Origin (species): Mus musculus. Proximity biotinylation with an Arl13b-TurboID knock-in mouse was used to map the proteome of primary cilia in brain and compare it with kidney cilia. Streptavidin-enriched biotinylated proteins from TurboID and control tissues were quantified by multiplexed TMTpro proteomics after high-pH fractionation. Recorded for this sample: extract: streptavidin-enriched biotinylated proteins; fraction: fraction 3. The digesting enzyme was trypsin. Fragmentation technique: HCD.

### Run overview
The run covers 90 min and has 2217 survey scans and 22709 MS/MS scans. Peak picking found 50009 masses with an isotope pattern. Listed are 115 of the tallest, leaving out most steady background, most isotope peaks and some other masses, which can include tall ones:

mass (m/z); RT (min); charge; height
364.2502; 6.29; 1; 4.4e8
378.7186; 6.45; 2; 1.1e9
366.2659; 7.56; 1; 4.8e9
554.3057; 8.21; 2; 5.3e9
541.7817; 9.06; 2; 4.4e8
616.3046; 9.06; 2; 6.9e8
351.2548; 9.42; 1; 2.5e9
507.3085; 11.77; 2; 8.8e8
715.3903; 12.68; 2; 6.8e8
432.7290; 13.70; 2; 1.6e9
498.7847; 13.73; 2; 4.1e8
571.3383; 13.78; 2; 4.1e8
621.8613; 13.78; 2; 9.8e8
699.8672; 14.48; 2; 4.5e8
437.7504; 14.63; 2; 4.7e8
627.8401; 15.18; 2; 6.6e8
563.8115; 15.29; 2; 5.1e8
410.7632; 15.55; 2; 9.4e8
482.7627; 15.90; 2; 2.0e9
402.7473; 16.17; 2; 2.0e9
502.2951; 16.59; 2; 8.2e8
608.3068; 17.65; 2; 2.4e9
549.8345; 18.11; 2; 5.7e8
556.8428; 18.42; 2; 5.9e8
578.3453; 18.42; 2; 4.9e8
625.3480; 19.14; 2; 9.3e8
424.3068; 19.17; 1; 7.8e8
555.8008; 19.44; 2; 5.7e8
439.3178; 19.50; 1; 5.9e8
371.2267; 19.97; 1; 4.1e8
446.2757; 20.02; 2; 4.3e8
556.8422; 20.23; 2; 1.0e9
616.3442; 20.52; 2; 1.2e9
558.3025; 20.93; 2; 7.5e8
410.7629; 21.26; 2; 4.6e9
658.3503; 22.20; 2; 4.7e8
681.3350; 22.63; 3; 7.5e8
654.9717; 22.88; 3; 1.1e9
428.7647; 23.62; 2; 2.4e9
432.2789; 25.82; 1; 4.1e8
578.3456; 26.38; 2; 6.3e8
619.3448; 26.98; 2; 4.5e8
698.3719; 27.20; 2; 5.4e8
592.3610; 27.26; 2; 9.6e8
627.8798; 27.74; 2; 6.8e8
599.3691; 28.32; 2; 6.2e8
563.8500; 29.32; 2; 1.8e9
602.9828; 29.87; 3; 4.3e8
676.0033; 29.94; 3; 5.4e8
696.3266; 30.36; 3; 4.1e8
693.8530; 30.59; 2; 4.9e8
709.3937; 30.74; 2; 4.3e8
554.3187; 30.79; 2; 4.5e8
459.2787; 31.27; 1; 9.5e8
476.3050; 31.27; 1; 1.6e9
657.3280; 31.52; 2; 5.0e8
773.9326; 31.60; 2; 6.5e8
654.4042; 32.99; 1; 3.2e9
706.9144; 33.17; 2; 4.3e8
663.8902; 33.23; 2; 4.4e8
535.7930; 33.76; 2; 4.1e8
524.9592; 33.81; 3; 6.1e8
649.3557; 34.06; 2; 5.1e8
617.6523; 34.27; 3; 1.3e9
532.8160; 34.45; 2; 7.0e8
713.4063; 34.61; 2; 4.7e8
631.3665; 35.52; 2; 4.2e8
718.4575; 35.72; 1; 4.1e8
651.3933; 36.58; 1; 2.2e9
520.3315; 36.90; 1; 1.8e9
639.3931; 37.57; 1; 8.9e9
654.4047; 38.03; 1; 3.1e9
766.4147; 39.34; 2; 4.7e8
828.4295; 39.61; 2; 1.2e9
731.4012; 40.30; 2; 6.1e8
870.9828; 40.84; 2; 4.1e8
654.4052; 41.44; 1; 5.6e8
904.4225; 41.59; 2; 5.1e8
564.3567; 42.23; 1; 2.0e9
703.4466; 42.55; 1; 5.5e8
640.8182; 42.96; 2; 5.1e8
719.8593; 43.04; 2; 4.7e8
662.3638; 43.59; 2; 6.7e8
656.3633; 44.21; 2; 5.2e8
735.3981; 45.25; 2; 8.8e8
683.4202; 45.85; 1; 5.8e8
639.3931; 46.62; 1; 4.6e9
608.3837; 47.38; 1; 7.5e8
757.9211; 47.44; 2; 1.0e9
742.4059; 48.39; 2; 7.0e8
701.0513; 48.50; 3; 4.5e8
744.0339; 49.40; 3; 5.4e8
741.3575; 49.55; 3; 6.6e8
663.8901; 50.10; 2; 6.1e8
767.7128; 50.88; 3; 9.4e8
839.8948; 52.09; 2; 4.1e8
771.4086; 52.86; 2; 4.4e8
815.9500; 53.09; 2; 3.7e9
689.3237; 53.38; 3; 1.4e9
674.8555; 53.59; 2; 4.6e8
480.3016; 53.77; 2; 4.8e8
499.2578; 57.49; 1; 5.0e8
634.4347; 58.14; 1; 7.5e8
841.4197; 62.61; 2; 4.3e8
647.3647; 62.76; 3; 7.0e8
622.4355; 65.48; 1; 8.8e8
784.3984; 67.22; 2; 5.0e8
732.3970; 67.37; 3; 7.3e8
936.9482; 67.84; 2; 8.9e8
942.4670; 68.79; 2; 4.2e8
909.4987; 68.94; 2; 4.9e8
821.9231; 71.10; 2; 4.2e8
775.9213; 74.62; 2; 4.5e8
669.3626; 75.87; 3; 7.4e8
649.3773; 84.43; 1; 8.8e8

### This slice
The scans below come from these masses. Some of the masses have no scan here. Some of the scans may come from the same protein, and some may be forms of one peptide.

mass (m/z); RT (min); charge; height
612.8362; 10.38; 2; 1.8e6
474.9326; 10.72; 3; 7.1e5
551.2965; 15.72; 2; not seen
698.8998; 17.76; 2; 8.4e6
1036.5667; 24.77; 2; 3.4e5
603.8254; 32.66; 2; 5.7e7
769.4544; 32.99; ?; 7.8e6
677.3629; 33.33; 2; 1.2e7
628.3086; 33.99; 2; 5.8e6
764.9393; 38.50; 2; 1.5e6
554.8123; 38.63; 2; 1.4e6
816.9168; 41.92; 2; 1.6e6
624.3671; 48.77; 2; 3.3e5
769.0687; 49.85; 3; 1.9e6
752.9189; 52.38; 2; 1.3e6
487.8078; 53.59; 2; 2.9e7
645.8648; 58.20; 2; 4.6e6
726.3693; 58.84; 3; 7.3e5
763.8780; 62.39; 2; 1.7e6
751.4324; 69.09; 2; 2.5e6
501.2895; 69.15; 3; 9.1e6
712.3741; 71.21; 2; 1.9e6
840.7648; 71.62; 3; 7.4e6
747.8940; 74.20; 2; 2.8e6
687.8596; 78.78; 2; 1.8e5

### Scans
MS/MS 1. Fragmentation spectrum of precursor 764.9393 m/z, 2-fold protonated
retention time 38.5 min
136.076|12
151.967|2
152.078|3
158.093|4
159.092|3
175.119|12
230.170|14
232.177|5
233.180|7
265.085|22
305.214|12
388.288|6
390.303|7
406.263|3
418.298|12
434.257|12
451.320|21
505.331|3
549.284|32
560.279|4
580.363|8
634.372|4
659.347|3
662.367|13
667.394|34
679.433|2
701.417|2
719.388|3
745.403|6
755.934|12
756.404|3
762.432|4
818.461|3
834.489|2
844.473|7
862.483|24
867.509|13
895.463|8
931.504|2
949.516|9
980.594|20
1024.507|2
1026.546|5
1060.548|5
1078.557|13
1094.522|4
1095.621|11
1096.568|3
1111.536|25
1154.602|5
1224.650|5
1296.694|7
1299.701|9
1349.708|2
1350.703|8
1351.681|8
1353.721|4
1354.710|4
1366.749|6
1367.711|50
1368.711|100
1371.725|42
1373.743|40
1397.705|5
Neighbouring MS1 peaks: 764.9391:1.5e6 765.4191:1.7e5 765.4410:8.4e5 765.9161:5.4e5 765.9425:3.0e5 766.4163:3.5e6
Fragment matches: 451.320 y1 +K[TMTpro], 580.363 y2 +E, 667.394 y3 +S, 867.509 y5 +TV, 980.594 y6 +L, 1095.621 y7 +D, 434.257 b1 +[TMTpro]-E, 549.284 b2 +D, 662.367 b3 +L, 862.483 b5 +TV, 949.516 b6 +S, 1078.557 b7 +E, 745.403 b4-18, 844.473 b5-18, 931.504 b6-18, 1060.548 b7-18, 406.263 a1, 634.372 a3, 834.489 a5, 755.934 precursor-18^2+, 305.214 intact tag
Assignment: [TMTpro]-EDLTVSEK[TMTpro]
Confidence: 99%
Close rivals: none found
Protein: GRAM domain-containing protein 4 (Gramd4, Q8CB44)

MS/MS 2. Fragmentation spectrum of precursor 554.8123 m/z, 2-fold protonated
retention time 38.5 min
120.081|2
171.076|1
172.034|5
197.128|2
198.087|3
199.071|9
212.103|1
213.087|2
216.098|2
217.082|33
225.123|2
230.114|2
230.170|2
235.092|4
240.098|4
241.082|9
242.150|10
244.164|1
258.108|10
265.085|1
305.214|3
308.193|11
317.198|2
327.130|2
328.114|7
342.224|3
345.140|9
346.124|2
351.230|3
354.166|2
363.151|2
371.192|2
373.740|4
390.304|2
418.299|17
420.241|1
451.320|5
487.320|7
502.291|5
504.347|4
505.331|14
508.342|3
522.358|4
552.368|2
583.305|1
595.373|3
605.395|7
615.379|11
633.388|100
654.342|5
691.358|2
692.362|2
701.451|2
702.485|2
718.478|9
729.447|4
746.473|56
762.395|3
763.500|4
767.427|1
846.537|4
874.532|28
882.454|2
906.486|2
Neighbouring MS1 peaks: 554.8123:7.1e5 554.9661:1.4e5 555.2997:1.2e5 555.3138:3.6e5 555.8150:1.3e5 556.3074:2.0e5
Fragment matches: 235.092 y2 +ES, 363.151 y3 +Q, 418.299 b1 +[TMTpro]-L, 505.331 b2 +S, 633.388 b3 +Q, 746.473 b4 +L, 874.532 b5 +Q, 217.082 y2-18, 345.140 y3-18, 346.124 y3-17, 487.320 b2-18, 615.379 b3-18, 729.447 b4-17, 390.304 a1, 605.395 a3, 718.478 a4, 846.537 a5, 198.087 internal SQ-18, 216.098 internal SQ, 230.114 internal QE-28, 240.098 internal QE-18, 242.150 internal QL, 258.108 internal QE, 371.192 internal LQE, 305.214 intact tag
Assignment: [TMTpro]-LSQLQES
Confidence: 98%
Close rivals: none found
Protein: Epidermal growth factor receptor substrate 15-like 1 (Eps15l1, Q60902)

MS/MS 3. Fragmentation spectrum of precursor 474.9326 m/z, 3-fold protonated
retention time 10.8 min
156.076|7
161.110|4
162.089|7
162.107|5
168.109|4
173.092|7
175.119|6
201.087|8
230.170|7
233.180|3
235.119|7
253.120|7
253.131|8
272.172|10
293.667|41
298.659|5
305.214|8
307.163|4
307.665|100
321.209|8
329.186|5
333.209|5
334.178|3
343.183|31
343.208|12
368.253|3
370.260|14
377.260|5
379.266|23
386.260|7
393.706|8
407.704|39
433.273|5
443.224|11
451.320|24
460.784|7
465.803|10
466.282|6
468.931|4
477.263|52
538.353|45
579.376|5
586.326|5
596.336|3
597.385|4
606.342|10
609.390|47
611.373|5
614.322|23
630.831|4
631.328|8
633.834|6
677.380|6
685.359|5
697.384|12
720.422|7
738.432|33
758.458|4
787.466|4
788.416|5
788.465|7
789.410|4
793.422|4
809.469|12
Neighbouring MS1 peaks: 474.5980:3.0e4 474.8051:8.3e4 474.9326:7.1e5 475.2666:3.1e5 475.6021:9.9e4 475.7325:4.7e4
Fragment matches: 451.320 y1 +K[TMTpro], 538.353 y2 +S, 609.390 y3 +A, 738.432 y4 +E, 809.469 y5 +A, 477.263 b2 +[TMTpro]-GD, 614.322 b3 +H, 307.665 b3^2+, 685.359 b4 +A, 343.183 b4^2+, 407.704 b5^2+ +E, 443.224 b6^2+ +A, 720.422 y4-18, 298.659 b3-18^2+, 334.178 b4-18^2+, 586.326 a3, 468.931 precursor-18^3+, 173.092 internal AE-28, 201.087 internal AE, 305.214 intact tag
Assignment: [TMTpro]-GDHAEASK[TMTpro]
Confidence: 99%
Close rivals: none found
Protein: APC membrane recruitment protein 2 (Amer2, Q8CCJ4)

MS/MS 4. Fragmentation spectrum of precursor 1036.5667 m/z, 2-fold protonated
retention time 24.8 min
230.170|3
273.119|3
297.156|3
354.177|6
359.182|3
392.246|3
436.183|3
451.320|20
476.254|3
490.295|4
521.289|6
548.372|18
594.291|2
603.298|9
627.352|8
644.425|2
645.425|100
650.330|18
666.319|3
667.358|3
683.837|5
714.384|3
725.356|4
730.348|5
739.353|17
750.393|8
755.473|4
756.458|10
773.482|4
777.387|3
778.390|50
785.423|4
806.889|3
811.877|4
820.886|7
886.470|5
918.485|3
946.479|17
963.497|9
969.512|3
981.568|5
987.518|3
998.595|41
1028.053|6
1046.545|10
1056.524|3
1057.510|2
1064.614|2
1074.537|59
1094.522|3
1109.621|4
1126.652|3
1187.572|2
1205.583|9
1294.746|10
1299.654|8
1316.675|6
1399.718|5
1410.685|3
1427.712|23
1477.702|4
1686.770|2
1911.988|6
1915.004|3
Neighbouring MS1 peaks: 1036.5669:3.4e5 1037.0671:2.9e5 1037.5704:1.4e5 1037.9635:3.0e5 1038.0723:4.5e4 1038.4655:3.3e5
Fragment matches: 451.320 y1 +K[TMTpro], 548.372 y2 +P, 645.425 y3 +P, 773.482 y4 +Q, 998.595 y6 +PQ, 1126.652 y7 +Q, 1294.746 y9 +PA, 392.246 b1 +[TMTpro]-S, 521.289 b2 +E, 650.330 b3 +E, 778.390 b4 +Q, 946.479 b6 +PA, 1074.537 b7 +Q, 1299.654 b9 +PQ, 1427.712 b10 +Q, 755.473 y4-18, 756.458 y4-17, 981.568 y6-17, 1109.621 y7-17, 1056.524 b7-18, 1057.510 b7-17, 1410.685 b10-17, 750.393 a4, 918.485 a6, 1046.545 a7, 1399.718 a10, 1028.053 precursor-17^2+, 297.156 internal QPA, 354.177 internal QPQ
Assignment: [TMTpro]-SEEQPAQPQQPPK[TMTpro]
Confidence: 99%
Close rivals: none found
Protein: GRAM domain-containing protein 4 (Gramd4, Q8CB44)

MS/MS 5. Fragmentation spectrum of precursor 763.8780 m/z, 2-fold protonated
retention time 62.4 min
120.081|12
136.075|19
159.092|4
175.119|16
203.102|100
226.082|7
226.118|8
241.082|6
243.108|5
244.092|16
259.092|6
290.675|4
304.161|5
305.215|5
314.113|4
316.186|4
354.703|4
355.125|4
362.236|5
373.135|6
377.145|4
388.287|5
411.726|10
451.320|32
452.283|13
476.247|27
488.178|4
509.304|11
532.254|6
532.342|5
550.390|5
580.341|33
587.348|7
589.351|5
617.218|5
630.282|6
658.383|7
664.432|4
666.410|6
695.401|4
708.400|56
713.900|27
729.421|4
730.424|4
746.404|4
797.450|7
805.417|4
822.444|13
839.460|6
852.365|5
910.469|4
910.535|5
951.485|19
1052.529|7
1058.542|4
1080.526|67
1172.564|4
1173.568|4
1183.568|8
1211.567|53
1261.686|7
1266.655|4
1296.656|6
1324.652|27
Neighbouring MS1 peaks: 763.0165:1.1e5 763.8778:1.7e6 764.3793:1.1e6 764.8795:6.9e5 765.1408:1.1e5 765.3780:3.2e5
Fragment matches: 203.102 y2 +PS, 316.186 y3 +L, 452.283 b1 +[TMTpro]-F, 509.304 b2 +G, 580.341 b3 +A, 708.400 b4 +Q, 822.444 b5 +N, 951.485 b6 +E, 1080.526 b7 +E, 1211.567 b8 +M, 1324.652 b9 +L, 805.417 b5-17, 1052.529 a7, 1183.568 a8, 1296.656 a9, 226.082 internal NE-18, 241.082 internal EE-18, 243.108 internal QN, 244.092 internal NE, 259.092 internal EE, 355.125 internal NEE-18, 373.135 internal NEE, 120.081 immonium F, 305.215 intact tag
Assignment: [TMTpro]-FGAQNEEMLPS
Confidence: 99%
Close rivals: none found
Protein: Coatomer subunit gamma-1 (Copg1, Q9QZE5)

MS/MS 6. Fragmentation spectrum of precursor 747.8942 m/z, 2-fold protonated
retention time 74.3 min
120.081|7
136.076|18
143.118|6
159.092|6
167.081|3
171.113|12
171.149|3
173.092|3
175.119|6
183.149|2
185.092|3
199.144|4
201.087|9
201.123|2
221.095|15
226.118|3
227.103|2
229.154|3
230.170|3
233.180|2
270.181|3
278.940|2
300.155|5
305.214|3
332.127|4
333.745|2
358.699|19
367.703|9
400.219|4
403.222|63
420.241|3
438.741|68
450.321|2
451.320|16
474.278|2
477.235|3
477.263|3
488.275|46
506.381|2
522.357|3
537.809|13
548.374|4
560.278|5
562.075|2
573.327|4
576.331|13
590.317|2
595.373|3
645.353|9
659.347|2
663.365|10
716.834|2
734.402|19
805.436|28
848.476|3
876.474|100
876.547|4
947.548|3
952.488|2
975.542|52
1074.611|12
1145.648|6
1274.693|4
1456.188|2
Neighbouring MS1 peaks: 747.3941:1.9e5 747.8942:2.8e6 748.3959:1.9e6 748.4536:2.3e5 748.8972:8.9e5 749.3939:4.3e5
Fragment matches: 221.095 y2 +MA, 420.241 b1 +[TMTpro]-D, 477.263 b2 +G, 576.331 b3 +V, 663.365 b4 +S, 734.402 b5 +A, 805.436 b6 +A, 876.474 b7 +A, 975.542 b8 +V, 1074.611 b9 +V, 1145.648 b10 +A, 1274.693 b11 +E, 332.127 y3-18, 645.353 b4-18, 848.476 a7, 947.548 a8, 143.118 internal AV-28, 171.113 internal AV, 171.149 internal VV-28, 173.092 internal AE-28, 199.144 internal VV, 201.087 internal AE, 270.181 internal AVV, 300.155 internal VAE, 305.214 intact tag
Assignment: [TMTpro]-DGVSAAAVVAEMA
Confidence: 99%
Close rivals: none found
Protein: Glucose 1,6-bisphosphate synthase (Pgm2l1, Q8CAA7)

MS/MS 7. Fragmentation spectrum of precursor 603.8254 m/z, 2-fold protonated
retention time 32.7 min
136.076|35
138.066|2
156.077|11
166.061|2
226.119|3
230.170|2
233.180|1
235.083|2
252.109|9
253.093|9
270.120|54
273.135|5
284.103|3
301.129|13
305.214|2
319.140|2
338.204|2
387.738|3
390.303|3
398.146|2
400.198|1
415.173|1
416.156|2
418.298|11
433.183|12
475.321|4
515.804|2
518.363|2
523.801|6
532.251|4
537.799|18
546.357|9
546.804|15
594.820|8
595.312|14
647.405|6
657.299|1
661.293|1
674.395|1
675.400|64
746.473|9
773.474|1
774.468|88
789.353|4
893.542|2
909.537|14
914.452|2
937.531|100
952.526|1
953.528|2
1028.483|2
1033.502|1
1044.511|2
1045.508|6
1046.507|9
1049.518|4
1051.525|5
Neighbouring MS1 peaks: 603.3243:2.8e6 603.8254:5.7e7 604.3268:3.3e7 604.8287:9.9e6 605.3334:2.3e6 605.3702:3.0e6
Fragment matches: 270.120 y2 +HN, 433.183 y3 +Y, 532.251 y4 +V, 661.293 y5 +E, 789.353 y7 +GA, 418.298 b1 +[TMTpro]-I, 475.321 b2 +G, 546.357 b3 +A, 675.400 b4 +E, 774.468 b5 +V, 937.531 b6 +Y, 537.799 b7^2+ +H, 252.109 y2-18, 253.093 y2-17, 415.173 y3-18, 416.156 y3-17, 390.303 a1, 518.363 a3, 647.405 a4, 746.473 a5, 909.537 a6, 594.820 precursor-18^2+, 595.312 precursor-17^2+, 273.135 internal YH-28, 301.129 internal YH, 400.198 internal VYH, 136.076 immonium Y, 305.214 intact tag
Assignment: [TMTpro]-IGAEVYHN
Confidence: 99%
Close rivals: none found
Protein: Alpha-enolase (Eno1, P17182)

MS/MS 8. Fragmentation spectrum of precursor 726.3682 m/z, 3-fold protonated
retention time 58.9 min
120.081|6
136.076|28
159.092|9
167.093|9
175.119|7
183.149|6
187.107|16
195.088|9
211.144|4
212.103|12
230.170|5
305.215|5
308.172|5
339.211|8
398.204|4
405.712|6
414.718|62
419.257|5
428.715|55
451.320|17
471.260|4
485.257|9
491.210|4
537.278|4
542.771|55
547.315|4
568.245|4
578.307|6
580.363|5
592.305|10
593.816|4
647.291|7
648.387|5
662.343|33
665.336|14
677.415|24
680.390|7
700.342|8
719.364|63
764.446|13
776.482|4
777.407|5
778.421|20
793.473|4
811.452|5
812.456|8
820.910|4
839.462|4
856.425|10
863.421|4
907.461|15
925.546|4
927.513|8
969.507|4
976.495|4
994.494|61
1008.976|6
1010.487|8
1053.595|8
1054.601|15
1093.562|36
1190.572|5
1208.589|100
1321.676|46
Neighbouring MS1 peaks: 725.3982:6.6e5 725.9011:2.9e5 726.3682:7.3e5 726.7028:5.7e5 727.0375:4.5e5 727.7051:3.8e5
Fragment matches: 175.119 y1 +R, 537.278 y4 +QSF, 665.336 y5 +Q, 778.421 y6 +I, 907.461 y7 +E, 994.494 y8 +S, 1093.562 y9 +V, 1208.589 y10 +D, 1321.676 y11 +I, 419.257 b1 +[TMTpro]-N, 547.315 b2 +Q, 662.343 b3 +D, 719.364 b4 +G, 856.425 b5 +H, 428.715 b5^2+, 969.507 b6 +I, 485.257 b6^2+, 542.771 b7^2+ +D, 592.305 b8^2+ +V, 700.342 b10^2+ +SE, 820.910 b12^2+ +IQ, 1190.572 y10-18, 167.093 internal GH-28, 187.107 internal VS, 195.088 internal GH, 308.172 internal GHI, 120.081 immonium F, 305.215 intact tag
Assignment: [TMTpro]-NQDGHIDVSEIQQSFR
Confidence: 99%
Close rivals: none found
Protein: Mitochondrial adenyl nucleotide antiporter SLC25A23 (Slc25a23, Q6GQS1)

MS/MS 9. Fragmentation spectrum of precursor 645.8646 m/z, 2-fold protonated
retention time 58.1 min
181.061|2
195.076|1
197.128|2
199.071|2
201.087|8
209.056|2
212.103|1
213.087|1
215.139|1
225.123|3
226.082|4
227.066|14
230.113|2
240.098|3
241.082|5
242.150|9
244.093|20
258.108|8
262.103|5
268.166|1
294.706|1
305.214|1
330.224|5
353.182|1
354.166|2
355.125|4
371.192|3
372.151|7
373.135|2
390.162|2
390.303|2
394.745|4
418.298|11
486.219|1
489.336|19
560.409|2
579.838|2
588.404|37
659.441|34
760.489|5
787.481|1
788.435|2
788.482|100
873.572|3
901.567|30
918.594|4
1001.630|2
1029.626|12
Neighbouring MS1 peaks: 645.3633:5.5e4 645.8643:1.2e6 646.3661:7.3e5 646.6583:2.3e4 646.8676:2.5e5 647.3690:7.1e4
Fragment matches: 262.103 y2 +EN, 390.162 y3 +Q, 418.298 b1 +[TMTpro]-L, 489.336 b2 +A, 588.404 b3 +V, 659.441 b4 +A, 788.482 b5 +E, 901.567 b6 +L, 1029.626 b7 +Q, 244.093 y2-18, 372.151 y3-18, 373.135 y3-17, 486.219 y4-17, 390.303 a1, 560.409 a3, 760.489 a5, 873.572 a6, 1001.630 a7, 201.087 internal AE, 230.113 internal QE-28, 240.098 internal QE-18, 242.150 internal LQ, 258.108 internal QE, 353.182 internal ELQ-18, 371.192 internal ELQ, 305.214 intact tag
Assignment: [TMTpro]-LAVAELQEN
Confidence: 99%
Close rivals: none found
Protein: Glucose 1,6-bisphosphate synthase (Pgm2l1, Q8CAA7)

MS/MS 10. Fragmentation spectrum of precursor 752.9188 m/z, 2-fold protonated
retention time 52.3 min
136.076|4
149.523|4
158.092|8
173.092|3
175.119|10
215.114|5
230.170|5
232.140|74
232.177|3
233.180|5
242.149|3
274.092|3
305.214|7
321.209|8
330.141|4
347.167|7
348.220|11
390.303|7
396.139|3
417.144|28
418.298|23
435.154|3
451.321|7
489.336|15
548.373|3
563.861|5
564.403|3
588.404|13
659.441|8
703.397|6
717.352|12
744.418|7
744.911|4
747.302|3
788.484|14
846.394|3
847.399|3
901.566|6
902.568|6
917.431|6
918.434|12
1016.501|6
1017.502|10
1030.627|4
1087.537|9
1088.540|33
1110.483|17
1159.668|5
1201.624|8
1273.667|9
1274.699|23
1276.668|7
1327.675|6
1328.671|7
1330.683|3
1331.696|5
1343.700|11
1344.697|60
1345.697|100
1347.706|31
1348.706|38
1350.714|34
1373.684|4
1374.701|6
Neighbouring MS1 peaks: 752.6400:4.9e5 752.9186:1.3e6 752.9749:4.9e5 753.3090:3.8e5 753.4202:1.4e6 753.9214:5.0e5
Compared with scan 9, the neutral mass is about 214.11 Da heavier. The peaks in common include that scan's b1, b2, b3, b4, b5 and b6.
Fragment matches: 175.119 y1 +R, 232.140 y2 +G, 347.167 y3 +N[Deamidated], 717.352 y6 +LQE, 846.394 y7 +E, 917.431 y8 +A, 1016.501 y9 +V, 1087.537 y10 +A, 418.298 b1 +[TMTpro]-L, 489.336 b2 +A, 588.404 b3 +V, 659.441 b4 +A, 788.484 b5 +E, 901.566 b6 +L, 158.092 y1-17, 215.114 y2-17, 330.141 y3-17, 390.303 a1, 242.149 internal AVA, 305.214 intact tag, 847.399 y7 13C, 902.568 b6 13C
Assignment: [TMTpro]-LAVAELQEN[Deamidated]GR
Confidence: 99%
Close rivals: none found
Protein: Glucose 1,6-bisphosphate synthase (Pgm2l1, Q8CAA7)

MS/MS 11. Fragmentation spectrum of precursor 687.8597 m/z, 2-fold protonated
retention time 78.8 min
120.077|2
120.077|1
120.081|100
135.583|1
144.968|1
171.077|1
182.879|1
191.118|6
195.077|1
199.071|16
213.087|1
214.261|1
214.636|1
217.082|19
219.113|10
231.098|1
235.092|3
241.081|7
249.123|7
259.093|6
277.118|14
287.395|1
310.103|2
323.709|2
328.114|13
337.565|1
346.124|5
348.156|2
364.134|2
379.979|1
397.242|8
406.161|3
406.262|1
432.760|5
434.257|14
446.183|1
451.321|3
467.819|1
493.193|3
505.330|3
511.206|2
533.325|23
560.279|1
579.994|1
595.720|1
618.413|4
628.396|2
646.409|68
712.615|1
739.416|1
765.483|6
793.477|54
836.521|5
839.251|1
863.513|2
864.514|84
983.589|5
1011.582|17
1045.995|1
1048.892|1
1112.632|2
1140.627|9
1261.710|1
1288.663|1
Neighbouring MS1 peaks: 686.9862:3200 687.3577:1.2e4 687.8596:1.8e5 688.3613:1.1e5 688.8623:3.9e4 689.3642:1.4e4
Fragment matches: 235.092 y2 +ES, 364.134 y3 +E, 511.206 y4 +F, 434.257 b1 +[TMTpro]-E, 533.325 b2 +V, 646.409 b3 +L, 793.477 b4 +F, 864.514 b5 +A, 1011.582 b6 +F, 1140.627 b7 +E, 217.082 y2-18, 346.124 y3-18, 493.193 y4-18, 628.396 b3-18, 406.262 a1, 505.330 a2, 618.413 a3, 765.483 a4, 836.521 a5, 983.589 a6, 1112.632 a7, 191.118 internal FA-28, 219.113 internal FA, 231.098 internal EE-28, 241.081 internal EE-18, 249.123 internal FE-28, 259.093 internal EE, 277.118 internal FE, 348.156 internal AFE, 406.161 internal FEE, 120.081 immonium F
Assignment: [TMTpro]-EVLFAFEES
Confidence: 99%
Close rivals: none found
Protein: Glucose 1,6-bisphosphate synthase (Pgm2l1, Q8CAA7)

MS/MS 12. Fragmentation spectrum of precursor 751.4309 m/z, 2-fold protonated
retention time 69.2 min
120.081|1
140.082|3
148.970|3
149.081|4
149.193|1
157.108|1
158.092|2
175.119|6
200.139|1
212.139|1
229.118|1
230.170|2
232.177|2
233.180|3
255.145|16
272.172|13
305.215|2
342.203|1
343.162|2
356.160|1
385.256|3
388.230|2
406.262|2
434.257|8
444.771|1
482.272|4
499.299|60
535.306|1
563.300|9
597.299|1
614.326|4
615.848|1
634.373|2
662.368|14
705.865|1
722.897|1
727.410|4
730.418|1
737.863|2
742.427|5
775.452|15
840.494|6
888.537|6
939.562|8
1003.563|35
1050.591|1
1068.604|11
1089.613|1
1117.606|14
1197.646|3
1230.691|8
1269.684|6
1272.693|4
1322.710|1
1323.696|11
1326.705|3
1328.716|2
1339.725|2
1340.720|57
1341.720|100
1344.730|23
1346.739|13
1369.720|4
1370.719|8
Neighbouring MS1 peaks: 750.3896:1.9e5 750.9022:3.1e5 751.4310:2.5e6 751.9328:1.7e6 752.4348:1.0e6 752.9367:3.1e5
Fragment matches: 175.119 y1 +R, 272.172 y2 +P, 385.256 y3 +I, 499.299 y4 +N, 614.326 y5 +D, 727.410 y6 +L, 840.494 y7 +L, 939.562 y8 +V, 1068.604 y9 +E, 434.257 b1 +[TMTpro]-E, 563.300 b2 +E, 662.368 b3 +V, 775.452 b4 +L, 888.537 b5 +L, 1003.563 b6 +D, 1117.606 b7 +N, 1230.691 b8 +I, 157.108 y1-18, 158.092 y1-17, 255.145 y2-17, 482.272 y4-17, 597.299 y5-17, 1050.591 y9-18, 406.262 a1, 535.306 a2, 634.373 a3, 1089.613 a7, 742.427 precursor-18^2+, 229.118 internal EV, 342.203 internal EVL, 343.162 internal LDN, 305.215 intact tag
Assignment: [TMTpro]-EEVLLDNIPR
Confidence: 99%
Close rivals: none found
Protein: WASH complex subunit 5 (Washc5, Q8C2E7)

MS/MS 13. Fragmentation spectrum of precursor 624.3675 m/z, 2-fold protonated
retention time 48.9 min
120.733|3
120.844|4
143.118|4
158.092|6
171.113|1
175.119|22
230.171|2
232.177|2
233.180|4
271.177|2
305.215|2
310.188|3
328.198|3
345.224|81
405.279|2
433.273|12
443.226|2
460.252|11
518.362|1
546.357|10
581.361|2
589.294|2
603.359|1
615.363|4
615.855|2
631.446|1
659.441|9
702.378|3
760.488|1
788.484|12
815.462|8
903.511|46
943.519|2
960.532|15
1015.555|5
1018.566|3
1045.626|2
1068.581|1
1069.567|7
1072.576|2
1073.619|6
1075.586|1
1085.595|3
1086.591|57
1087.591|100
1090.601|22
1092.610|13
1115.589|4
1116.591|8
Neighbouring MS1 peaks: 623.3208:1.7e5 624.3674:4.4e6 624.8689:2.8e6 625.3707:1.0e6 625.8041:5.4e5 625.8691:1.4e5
Fragment matches: 175.119 y1 +R, 345.224 y3 +GI, 460.252 y4 +D, 589.294 y5 +E, 702.378 y6 +L, 815.462 y7 +L, 433.273 b1 +[TMTpro]-Q, 546.357 b2 +L, 659.441 b3 +L, 788.484 b4 +E, 903.511 b5 +D, 960.532 b6 +G, 1073.619 b7 +I, 158.092 y1-17, 271.177 y2-17, 328.198 y3-17, 443.226 y4-17, 405.279 a1, 518.362 a2, 631.446 a3, 760.488 a4, 1045.626 a7, 615.363 precursor-18^2+, 615.855 precursor-17^2+, 143.118 internal GI-28, 171.113 internal GI, 305.215 intact tag
Assignment: [TMTpro]-QLLEDGIR
Confidence: 99%
Close rivals: none found
Protein: WASH complex subunit 5 (Washc5, Q8C2E7)

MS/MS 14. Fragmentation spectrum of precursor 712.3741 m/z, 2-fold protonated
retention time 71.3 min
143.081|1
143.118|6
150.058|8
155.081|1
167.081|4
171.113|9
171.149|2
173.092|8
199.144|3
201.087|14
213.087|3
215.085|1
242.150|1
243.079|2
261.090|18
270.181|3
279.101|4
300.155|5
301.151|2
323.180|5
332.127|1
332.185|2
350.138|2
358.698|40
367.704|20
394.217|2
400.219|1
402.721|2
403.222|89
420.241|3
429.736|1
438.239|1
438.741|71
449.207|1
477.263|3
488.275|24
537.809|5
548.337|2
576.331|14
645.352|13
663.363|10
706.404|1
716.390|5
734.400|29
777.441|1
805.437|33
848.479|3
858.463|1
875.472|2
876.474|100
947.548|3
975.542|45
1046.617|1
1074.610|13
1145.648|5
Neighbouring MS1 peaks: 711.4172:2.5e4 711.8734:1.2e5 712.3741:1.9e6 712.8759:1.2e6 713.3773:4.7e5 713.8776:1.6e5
Compared with scan 6, the neutral mass is about 71.04 Da lighter. Shared peaks include that scan's b3, b4, b5, b6, b7, b8, b9 and b10. Shifted by that mass: that scan's y2 to 150.058 (y1 here).
Fragment matches: 150.058 y1 +M, 279.101 y2 +E, 350.138 y3 +A, 449.207 y4 +V, 420.241 b1 +[TMTpro]-D, 477.263 b2 +G, 576.331 b3 +V, 663.363 b4 +S, 734.400 b5 +A, 805.437 b6 +A, 876.474 b7 +A, 975.542 b8 +V, 1074.610 b9 +V, 1145.648 b10 +A, 261.090 y2-18, 332.127 y3-18, 645.352 b4-18, 716.390 b5-18, 858.463 b7-18, 548.337 a3, 706.404 a5, 777.441 a6, 848.479 a7, 947.548 a8, 1046.617 a9, 143.081 internal AA, 143.118 internal AV-28, 171.113 internal AV, 171.149 internal VV-28, 173.092 internal AE-28, 199.144 internal VV, 201.087 internal AE, 242.150 internal AAV, 270.181 internal AVV, 300.155 internal VAE, 301.151 internal SAAA
Assignment: [TMTpro]-DGVSAAAVVAEM
Confidence: 99%
Close rivals: none found
Protein: Glucose 1,6-bisphosphate synthase (Pgm2l1, Q8CAA7)

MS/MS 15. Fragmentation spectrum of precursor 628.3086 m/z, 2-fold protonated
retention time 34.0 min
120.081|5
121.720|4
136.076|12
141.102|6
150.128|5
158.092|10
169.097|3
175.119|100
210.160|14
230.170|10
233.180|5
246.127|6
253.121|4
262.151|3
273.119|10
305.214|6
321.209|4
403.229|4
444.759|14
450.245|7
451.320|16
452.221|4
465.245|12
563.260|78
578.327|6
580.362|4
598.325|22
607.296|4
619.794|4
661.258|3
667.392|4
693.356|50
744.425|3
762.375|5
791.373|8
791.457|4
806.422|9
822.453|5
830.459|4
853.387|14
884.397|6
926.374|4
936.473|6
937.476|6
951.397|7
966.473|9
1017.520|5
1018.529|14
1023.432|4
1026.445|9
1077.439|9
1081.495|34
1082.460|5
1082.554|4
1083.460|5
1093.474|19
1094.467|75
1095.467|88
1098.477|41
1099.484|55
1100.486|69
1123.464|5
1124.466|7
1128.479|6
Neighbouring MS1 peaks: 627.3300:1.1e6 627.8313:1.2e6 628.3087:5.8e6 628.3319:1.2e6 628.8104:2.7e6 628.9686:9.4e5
Fragment matches: 175.119 y1 +R, 403.229 y3 +LD, 563.260 y4 +C[Carbamidomethyl], 791.373 y6 +LD, 465.245 b1 +[TMTpro]-C[Carbamidomethyl], 578.327 b2 +L, 693.356 b3 +D, 853.387 b4 +C[Carbamidomethyl], 966.473 b5 +L, 1081.495 b6 +D, 158.092 y1-17, 273.119 y2-17, 661.258 y5-17, 619.794 precursor-17^2+, 305.214 intact tag
Assignment: [TMTpro]-C[Carbamidomethyl]LDC[Carbamidomethyl]LDR
Confidence: 99%
Close rivals: none found
Protein: Synaptojanin-1 (Synj1, Q8CHC4) (or a close relative)

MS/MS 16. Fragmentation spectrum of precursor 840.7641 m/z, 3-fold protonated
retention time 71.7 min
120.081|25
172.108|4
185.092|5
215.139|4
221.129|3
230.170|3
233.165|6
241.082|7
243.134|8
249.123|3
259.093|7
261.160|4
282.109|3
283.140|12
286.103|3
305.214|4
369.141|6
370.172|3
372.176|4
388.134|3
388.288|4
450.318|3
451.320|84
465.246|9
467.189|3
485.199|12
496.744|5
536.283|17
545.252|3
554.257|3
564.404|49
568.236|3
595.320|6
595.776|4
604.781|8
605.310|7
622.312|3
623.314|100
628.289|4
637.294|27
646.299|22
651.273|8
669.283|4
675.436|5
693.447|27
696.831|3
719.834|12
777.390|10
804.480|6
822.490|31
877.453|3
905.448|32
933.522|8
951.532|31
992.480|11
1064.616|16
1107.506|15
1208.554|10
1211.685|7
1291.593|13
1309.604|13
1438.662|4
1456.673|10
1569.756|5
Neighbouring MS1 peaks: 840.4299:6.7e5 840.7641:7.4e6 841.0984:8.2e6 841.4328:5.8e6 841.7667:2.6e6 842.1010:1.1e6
Fragment matches: 451.320 y1 +K[TMTpro], 564.404 y2 +L, 693.447 y3 +E, 822.490 y4 +E, 951.532 y5 +E, 1064.616 y6 +L, 1211.685 y7 +F, 465.246 b1 +[TMTpro]-C[Carbamidomethyl], 536.283 b2 +A, 623.314 b3 +S, 777.390 b5 +PG, 905.448 b6 +Q, 992.480 b7 +S, 1107.506 b8 +D, 1208.554 b9 +T, 1309.604 b10 +T, 1456.673 b11 +F, 1569.756 b12 +L, 675.436 y3-18, 804.480 y4-18, 933.522 y5-18, 605.310 b3-18, 1291.593 b10-18, 1438.662 b11-18, 595.320 a3, 877.453 a6, 185.092 internal SP, 215.139 internal LE-28, 221.129 internal TF-28, 233.165 internal FL-28, 241.082 internal EE-18, 243.134 internal LE, 249.123 internal TF, 259.093 internal EE, 261.160 internal FL, 283.140 internal PGQ, 370.172 internal SPGQ, 372.176 internal LEE, 388.134 internal EEE, 485.199 internal PGQSD, 120.081 immonium F, 305.214 intact tag
Assignment: [TMTpro]-C[Carbamidomethyl]ASPGQSDTTFLEEELK[TMTpro]
Confidence: 99%
Close rivals: none found
Protein: Glucose 1,6-bisphosphate synthase (Pgm2l1, Q8CAA7)

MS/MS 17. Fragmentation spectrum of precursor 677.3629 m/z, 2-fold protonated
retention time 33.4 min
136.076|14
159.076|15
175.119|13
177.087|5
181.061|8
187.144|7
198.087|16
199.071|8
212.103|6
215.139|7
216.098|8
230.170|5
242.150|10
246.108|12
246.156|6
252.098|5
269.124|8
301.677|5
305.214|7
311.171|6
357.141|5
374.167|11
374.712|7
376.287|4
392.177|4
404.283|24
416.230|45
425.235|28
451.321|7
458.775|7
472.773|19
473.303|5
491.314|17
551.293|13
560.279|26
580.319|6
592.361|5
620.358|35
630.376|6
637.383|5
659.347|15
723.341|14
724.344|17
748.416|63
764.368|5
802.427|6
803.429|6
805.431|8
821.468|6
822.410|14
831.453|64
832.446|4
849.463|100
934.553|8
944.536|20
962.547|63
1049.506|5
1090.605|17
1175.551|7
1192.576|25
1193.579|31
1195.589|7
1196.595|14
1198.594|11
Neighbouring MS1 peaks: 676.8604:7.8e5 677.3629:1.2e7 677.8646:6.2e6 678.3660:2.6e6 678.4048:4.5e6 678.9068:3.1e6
Fragment matches: 177.087 y2 +AS, 392.177 y4 +QS, 404.283 b1 +[TMTpro]-V, 491.314 b2 +S, 620.358 b3 +E, 748.416 b4 +Q, 849.463 b5 +T, 962.547 b6 +L, 1090.605 b7 +Q, 159.076 y2-18, 246.108 y3-18, 374.167 y4-18, 473.303 b2-18, 831.453 b5-18, 944.536 b6-18, 376.287 a1, 592.361 a3, 821.468 a5, 934.553 a6, 187.144 internal TL-28, 198.087 internal QS-18, 215.139 internal TL, 216.098 internal QS, 242.150 internal LQ, 305.214 intact tag
Assignment: [TMTpro]-VSEQTLQSAS
Confidence: 99%
Close rivals: none found
Protein: Synaptojanin-1 (Synj1, Q8CHC4)

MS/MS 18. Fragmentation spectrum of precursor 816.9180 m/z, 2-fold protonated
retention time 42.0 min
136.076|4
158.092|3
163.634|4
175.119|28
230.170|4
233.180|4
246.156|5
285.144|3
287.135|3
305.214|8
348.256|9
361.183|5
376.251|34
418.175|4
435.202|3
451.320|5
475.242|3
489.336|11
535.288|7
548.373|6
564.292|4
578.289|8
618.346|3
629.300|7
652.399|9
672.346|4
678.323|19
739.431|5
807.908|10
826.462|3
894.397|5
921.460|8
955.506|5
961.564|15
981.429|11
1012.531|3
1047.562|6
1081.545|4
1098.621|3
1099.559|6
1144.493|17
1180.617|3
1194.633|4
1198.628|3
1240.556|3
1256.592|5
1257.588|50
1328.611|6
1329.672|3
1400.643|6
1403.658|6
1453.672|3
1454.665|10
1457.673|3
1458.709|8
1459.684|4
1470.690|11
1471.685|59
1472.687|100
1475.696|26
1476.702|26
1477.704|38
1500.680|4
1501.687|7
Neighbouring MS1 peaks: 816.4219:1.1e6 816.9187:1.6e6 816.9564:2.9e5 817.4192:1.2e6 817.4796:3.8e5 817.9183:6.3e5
Fragment matches: 175.119 y1 +R, 435.202 y3 +ME, 678.323 y6 +GSV, 894.397 y8 +SE, 981.429 y9 +S, 1144.493 y10 +Y, 1257.588 y11 +L, 376.251 b1 +[TMTpro]-A, 489.336 b2 +L, 652.399 b3 +Y, 739.431 b4 +S, 826.462 b5 +S, 955.506 b6 +E, 1012.531 b7 +G, 1099.559 b8 +S, 1198.628 b9 +V, 1329.672 b10 +M, 1458.709 b11 +E, 158.092 y1-17, 287.135 y2-17, 418.175 y3-17, 1240.556 y11-17, 1081.545 b8-18, 1180.617 b9-18, 348.256 a1, 807.908 precursor-18^2+, 136.076 immonium Y, 305.214 intact tag
Assignment: [TMTpro]-ALYSSEGSVMER
Confidence: 99%
Close rivals: none found
Protein: cGMP-dependent 3',5'-cyclic phosphodiesterase (Pde2a, Q922S4)

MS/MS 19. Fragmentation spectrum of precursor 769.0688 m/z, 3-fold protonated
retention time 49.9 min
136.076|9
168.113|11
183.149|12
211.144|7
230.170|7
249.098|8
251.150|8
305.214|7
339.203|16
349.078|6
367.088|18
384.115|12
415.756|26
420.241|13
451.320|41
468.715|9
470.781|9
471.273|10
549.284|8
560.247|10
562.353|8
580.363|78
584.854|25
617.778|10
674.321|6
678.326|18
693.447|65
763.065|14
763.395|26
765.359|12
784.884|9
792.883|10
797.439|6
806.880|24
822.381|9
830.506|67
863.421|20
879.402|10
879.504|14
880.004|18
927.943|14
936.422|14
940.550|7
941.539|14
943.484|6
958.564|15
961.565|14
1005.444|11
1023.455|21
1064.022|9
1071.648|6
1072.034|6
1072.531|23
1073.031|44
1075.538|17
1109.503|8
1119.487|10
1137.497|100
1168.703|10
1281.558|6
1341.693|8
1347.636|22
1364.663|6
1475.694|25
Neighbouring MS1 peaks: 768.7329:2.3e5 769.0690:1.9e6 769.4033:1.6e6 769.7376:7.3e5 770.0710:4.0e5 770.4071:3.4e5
Fragment matches: 451.320 y1 +K[TMTpro], 580.363 y2 +E, 693.447 y3 +L, 830.506 y4 +H, 415.756 y4^2+, 958.564 y5 +Q, 1071.648 y6 +L, 1168.703 y7 +P, 584.854 y7^2+, 943.484 y15^2+, 420.241 b1 +[TMTpro]-D, 549.284 b2 +E, 678.326 b3 +E, 765.359 b4 +S, 822.381 b5 +G, 879.402 b6 +G, 936.422 b7 +G, 1023.455 b8 +S, 1137.497 b9 +N, 1347.636 b11 +PL, 1475.694 b12 +Q, 806.880 b13^2+ +H, 863.421 b14^2+ +L, 927.943 b15^2+ +E, 562.353 y2-18, 940.550 y5-18, 941.539 y5-17, 470.781 y5-18^2+, 471.273 y5-17^2+, 1005.444 b8-18, 1119.487 b9-18, 1109.503 a9, 763.065 precursor-18^3+, 763.395 precursor-17^3+, 183.149 internal PL-28, 211.144 internal PL, 251.150 internal HL, 339.203 internal PLQ, 305.214 intact tag
Assignment: [TMTpro]-DEESGGGSNPLQHLEK[TMTpro]
Confidence: 99%
Close rivals: none found
Protein: Coatomer subunit gamma-1 (Copg1, Q9QZE5)

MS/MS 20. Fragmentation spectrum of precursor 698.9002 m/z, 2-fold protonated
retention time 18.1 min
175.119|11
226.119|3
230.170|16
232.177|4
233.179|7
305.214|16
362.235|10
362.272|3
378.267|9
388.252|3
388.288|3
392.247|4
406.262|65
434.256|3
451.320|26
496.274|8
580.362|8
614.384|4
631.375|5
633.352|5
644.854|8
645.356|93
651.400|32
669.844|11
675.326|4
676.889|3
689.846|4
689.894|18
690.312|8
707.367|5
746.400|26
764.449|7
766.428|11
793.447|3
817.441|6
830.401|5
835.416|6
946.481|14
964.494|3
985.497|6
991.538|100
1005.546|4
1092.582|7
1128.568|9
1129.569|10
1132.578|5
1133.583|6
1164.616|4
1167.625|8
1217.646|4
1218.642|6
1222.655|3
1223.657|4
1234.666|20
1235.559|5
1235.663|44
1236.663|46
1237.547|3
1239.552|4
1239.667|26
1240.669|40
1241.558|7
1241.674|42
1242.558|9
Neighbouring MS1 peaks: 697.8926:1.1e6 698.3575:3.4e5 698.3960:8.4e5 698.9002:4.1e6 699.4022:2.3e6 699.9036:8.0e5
Fragment matches: 451.320 y1 +K[TMTpro], 580.362 y2 +E, 651.400 y3 +A, 766.428 y4 +D, 991.538 y6 +PQ, 496.274 y6^2+, 406.262 b1 +[TMTpro]-T, 631.375 b3 +PQ, 746.400 b4 +D, 817.441 b5 +A, 946.481 b6 +E, 378.267 a1, 689.894 precursor-18^2+, 305.214 intact tag
Assignment: [TMTpro]-TPQDAEK[TMTpro]
Confidence: 95%
Close rivals: none found
Protein: Perilipin-3 (Plin3, Q9DBG5)

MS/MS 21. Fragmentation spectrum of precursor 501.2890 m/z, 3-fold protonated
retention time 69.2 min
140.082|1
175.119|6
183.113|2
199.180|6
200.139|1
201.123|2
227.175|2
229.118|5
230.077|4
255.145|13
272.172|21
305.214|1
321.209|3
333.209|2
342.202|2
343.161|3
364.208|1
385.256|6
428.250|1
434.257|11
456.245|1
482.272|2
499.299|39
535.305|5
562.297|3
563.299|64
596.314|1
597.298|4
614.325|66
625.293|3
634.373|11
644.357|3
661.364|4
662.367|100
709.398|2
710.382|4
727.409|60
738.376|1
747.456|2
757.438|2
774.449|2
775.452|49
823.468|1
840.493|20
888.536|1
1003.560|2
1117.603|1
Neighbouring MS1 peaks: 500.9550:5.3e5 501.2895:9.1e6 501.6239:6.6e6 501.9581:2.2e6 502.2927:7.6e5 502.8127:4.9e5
The same neutral mass as scan 12, in a different charge state and at about the same time. The peaks in common include scan 12's b7, y1, y2, y3, y4, y5, y6 and y7.
Fragment matches: 175.119 y1 +R, 272.172 y2 +P, 385.256 y3 +I, 499.299 y4 +N, 614.325 y5 +D, 727.409 y6 +L, 364.208 y6^2+, 840.493 y7 +L, 434.257 b1 +[TMTpro]-E, 563.299 b2 +E, 662.367 b3 +V, 775.452 b4 +L, 888.536 b5 +L, 1003.560 b6 +D, 1117.603 b7 +N, 255.145 y2-17, 482.272 y4-17, 596.314 y5-18, 597.298 y5-17, 709.398 y6-18, 710.382 y6-17, 823.468 y7-17, 644.357 b3-18, 757.438 b4-18, 535.305 a2, 634.373 a3, 747.456 a4, 199.180 internal LL-28, 201.123 internal EV-28, 227.175 internal LL, 229.118 internal EV, 230.077 internal DN, 342.202 internal EVL, 343.161 internal LDN, 456.245 internal LLDN, 305.214 intact tag
Assignment: [TMTpro]-EEVLLDNIPR
Confidence: 99%
Close rivals: none found
Protein: WASH complex subunit 5 (Washc5, Q8C2E7)

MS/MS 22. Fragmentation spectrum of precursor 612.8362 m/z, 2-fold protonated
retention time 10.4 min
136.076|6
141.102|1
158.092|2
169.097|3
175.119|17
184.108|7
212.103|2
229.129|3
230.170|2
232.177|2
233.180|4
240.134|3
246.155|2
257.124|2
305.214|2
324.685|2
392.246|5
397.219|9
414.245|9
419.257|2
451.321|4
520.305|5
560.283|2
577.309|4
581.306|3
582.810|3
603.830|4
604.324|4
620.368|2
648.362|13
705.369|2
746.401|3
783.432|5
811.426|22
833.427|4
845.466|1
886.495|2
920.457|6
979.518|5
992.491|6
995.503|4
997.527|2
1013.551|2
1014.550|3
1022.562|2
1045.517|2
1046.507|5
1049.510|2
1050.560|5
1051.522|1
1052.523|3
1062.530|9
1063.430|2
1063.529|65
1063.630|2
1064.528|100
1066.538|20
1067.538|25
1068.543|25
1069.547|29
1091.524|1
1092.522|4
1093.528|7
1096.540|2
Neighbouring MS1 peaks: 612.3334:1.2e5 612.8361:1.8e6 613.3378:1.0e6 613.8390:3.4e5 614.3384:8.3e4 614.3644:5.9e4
Fragment matches: 175.119 y1 +R, 246.155 y2 +A, 414.245 y4 +PA, 577.309 y5 +Y, 705.369 y6 +Q, 833.427 y7 +Q, 392.246 b1 +[TMTpro]-S, 520.305 b2 +Q, 648.362 b3 +Q, 811.426 b4 +Y, 979.518 b6 +PA, 1050.560 b7 +A, 158.092 y1-17, 229.129 y2-17, 397.219 y4-17, 560.283 y5-17, 620.368 a3, 783.432 a4, 1022.562 a7, 603.830 precursor-18^2+, 604.324 precursor-17^2+, 240.134 internal PAA, 136.076 immonium Y, 305.214 intact tag
Assignment: [TMTpro]-SQQYPAAR
Confidence: 99%
Close rivals: none found
Protein: cGMP-dependent 3',5'-cyclic phosphodiesterase (Pde2a, Q922S4)

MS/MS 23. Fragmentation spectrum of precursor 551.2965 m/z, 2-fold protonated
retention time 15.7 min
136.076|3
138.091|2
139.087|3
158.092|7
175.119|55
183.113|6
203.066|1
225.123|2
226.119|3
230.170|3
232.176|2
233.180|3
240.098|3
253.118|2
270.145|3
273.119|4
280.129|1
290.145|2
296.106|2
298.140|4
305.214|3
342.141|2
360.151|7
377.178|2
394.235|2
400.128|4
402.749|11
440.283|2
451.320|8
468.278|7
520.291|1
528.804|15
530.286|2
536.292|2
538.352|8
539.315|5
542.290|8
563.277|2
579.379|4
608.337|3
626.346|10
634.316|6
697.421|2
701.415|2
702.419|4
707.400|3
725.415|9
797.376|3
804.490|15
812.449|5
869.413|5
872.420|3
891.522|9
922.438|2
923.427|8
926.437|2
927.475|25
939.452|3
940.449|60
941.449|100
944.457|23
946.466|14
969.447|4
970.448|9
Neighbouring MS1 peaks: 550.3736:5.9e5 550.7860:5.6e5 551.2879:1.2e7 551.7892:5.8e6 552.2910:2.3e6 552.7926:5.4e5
Fragment matches: 175.119 y1 +R, 290.145 y2 +D, 377.178 y3 +S, 563.277 y5 +SV, 634.316 y6 +A, 468.278 b1 +[TMTpro]-Y, 539.315 b2 +A, 626.346 b3 +S, 725.415 b4 +V, 812.449 b5 +S, 927.475 b6 +D, 158.092 y1-17, 273.119 y2-17, 360.151 y3-17, 608.337 b3-18, 707.400 b4-18, 440.283 a1, 697.421 a4, 542.290 precursor-18^2+, 136.076 immonium Y, 305.214 intact tag
Assignment: [TMTpro]-YASVSDR
Confidence: 99%
Close rivals: none found
Protein: WASH complex subunit 5 (Washc5, Q8C2E7)

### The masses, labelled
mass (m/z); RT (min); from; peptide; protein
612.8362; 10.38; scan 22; [TMTpro]-SQQYPAAR; Pde2a
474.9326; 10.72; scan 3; [TMTpro]-GDHAEASK[TMTpro]; Amer2
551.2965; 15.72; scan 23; [TMTpro]-YASVSDR; Washc5
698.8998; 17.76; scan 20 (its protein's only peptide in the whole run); [TMTpro]-TPQDAEK[TMTpro]; Plin3 (rests on one peptide)
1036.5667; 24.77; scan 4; [TMTpro]-SEEQPAQPQQPPK[TMTpro]; Gramd4
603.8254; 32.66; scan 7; [TMTpro]-IGAEVYHN; Eno1
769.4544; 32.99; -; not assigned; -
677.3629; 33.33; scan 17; [TMTpro]-VSEQTLQSAS; Synj1
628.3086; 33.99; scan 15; [TMTpro]-C[Carbamidomethyl]LDC[Carbamidomethyl]LDR; Synj1 (or a close relative)
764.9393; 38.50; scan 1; [TMTpro]-EDLTVSEK[TMTpro]; Gramd4
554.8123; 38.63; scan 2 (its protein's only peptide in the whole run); [TMTpro]-LSQLQES; Eps15l1 (rests on one peptide)
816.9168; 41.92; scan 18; [TMTpro]-ALYSSEGSVMER; Pde2a
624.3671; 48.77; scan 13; [TMTpro]-QLLEDGIR; Washc5
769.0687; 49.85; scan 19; [TMTpro]-DEESGGGSNPLQHLEK[TMTpro]; Copg1
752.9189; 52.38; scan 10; [TMTpro]-LAVAELQEN[Deamidated]GR; Pgm2l1
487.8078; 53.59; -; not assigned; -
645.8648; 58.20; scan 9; [TMTpro]-LAVAELQEN; Pgm2l1
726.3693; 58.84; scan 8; [TMTpro]-NQDGHIDVSEIQQSFR; Slc25a23
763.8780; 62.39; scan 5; [TMTpro]-FGAQNEEMLPS; Copg1
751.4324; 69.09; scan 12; [TMTpro]-EEVLLDNIPR; Washc5
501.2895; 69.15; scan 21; [TMTpro]-EEVLLDNIPR; Washc5
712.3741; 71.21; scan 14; [TMTpro]-DGVSAAAVVAEM; Pgm2l1
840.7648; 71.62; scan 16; [TMTpro]-C[Carbamidomethyl]ASPGQSDTTFLEEELK[TMTpro]; Pgm2l1
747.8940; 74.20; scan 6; [TMTpro]-DGVSAAAVVAEMA; Pgm2l1
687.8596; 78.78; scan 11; [TMTpro]-EVLFAFEES; Pgm2l1

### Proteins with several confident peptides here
- Scans 1 and 4: 2 peptides of GRAM domain-containing protein 4 (Gramd4, Q8CB44). These scans cover residues 187-199 and 346-353 of its 633 residues.
- Scans 5 and 19: 2 peptides of Coatomer subunit gamma-1 (Copg1, Q9QZE5). These scans cover residues 9-24 and 498-508 of its 874 residues.
- Scans 6, 9, 10, 11, 14 and 16: 6 peptides of Glucose 1,6-bisphosphate synthase (Pgm2l1, Q8CAA7). These scans cover residues 338-348, 427-435, 448-460 and 582-598 of its 621 residues.
- Scans 12, 13, 21 and 23: 3 peptides of WASH complex subunit 5 (Washc5, Q8C2E7). These scans cover residues 330-336, 352-361 and 704-711 of its 1159 residues.
- Scans 15 and 17: 2 peptides of Synaptojanin-1 (Synj1, Q8CHC4). These scans cover residues 383-389 and 504-513 of its 1574 residues. 1 of the peptides could also come from a close relative.
- Scans 18 and 22: 2 peptides of cGMP-dependent 3',5'-cyclic phosphodiesterase (Pde2a, Q922S4). These scans cover residues 13-20 and 716-727 of its 939 residues.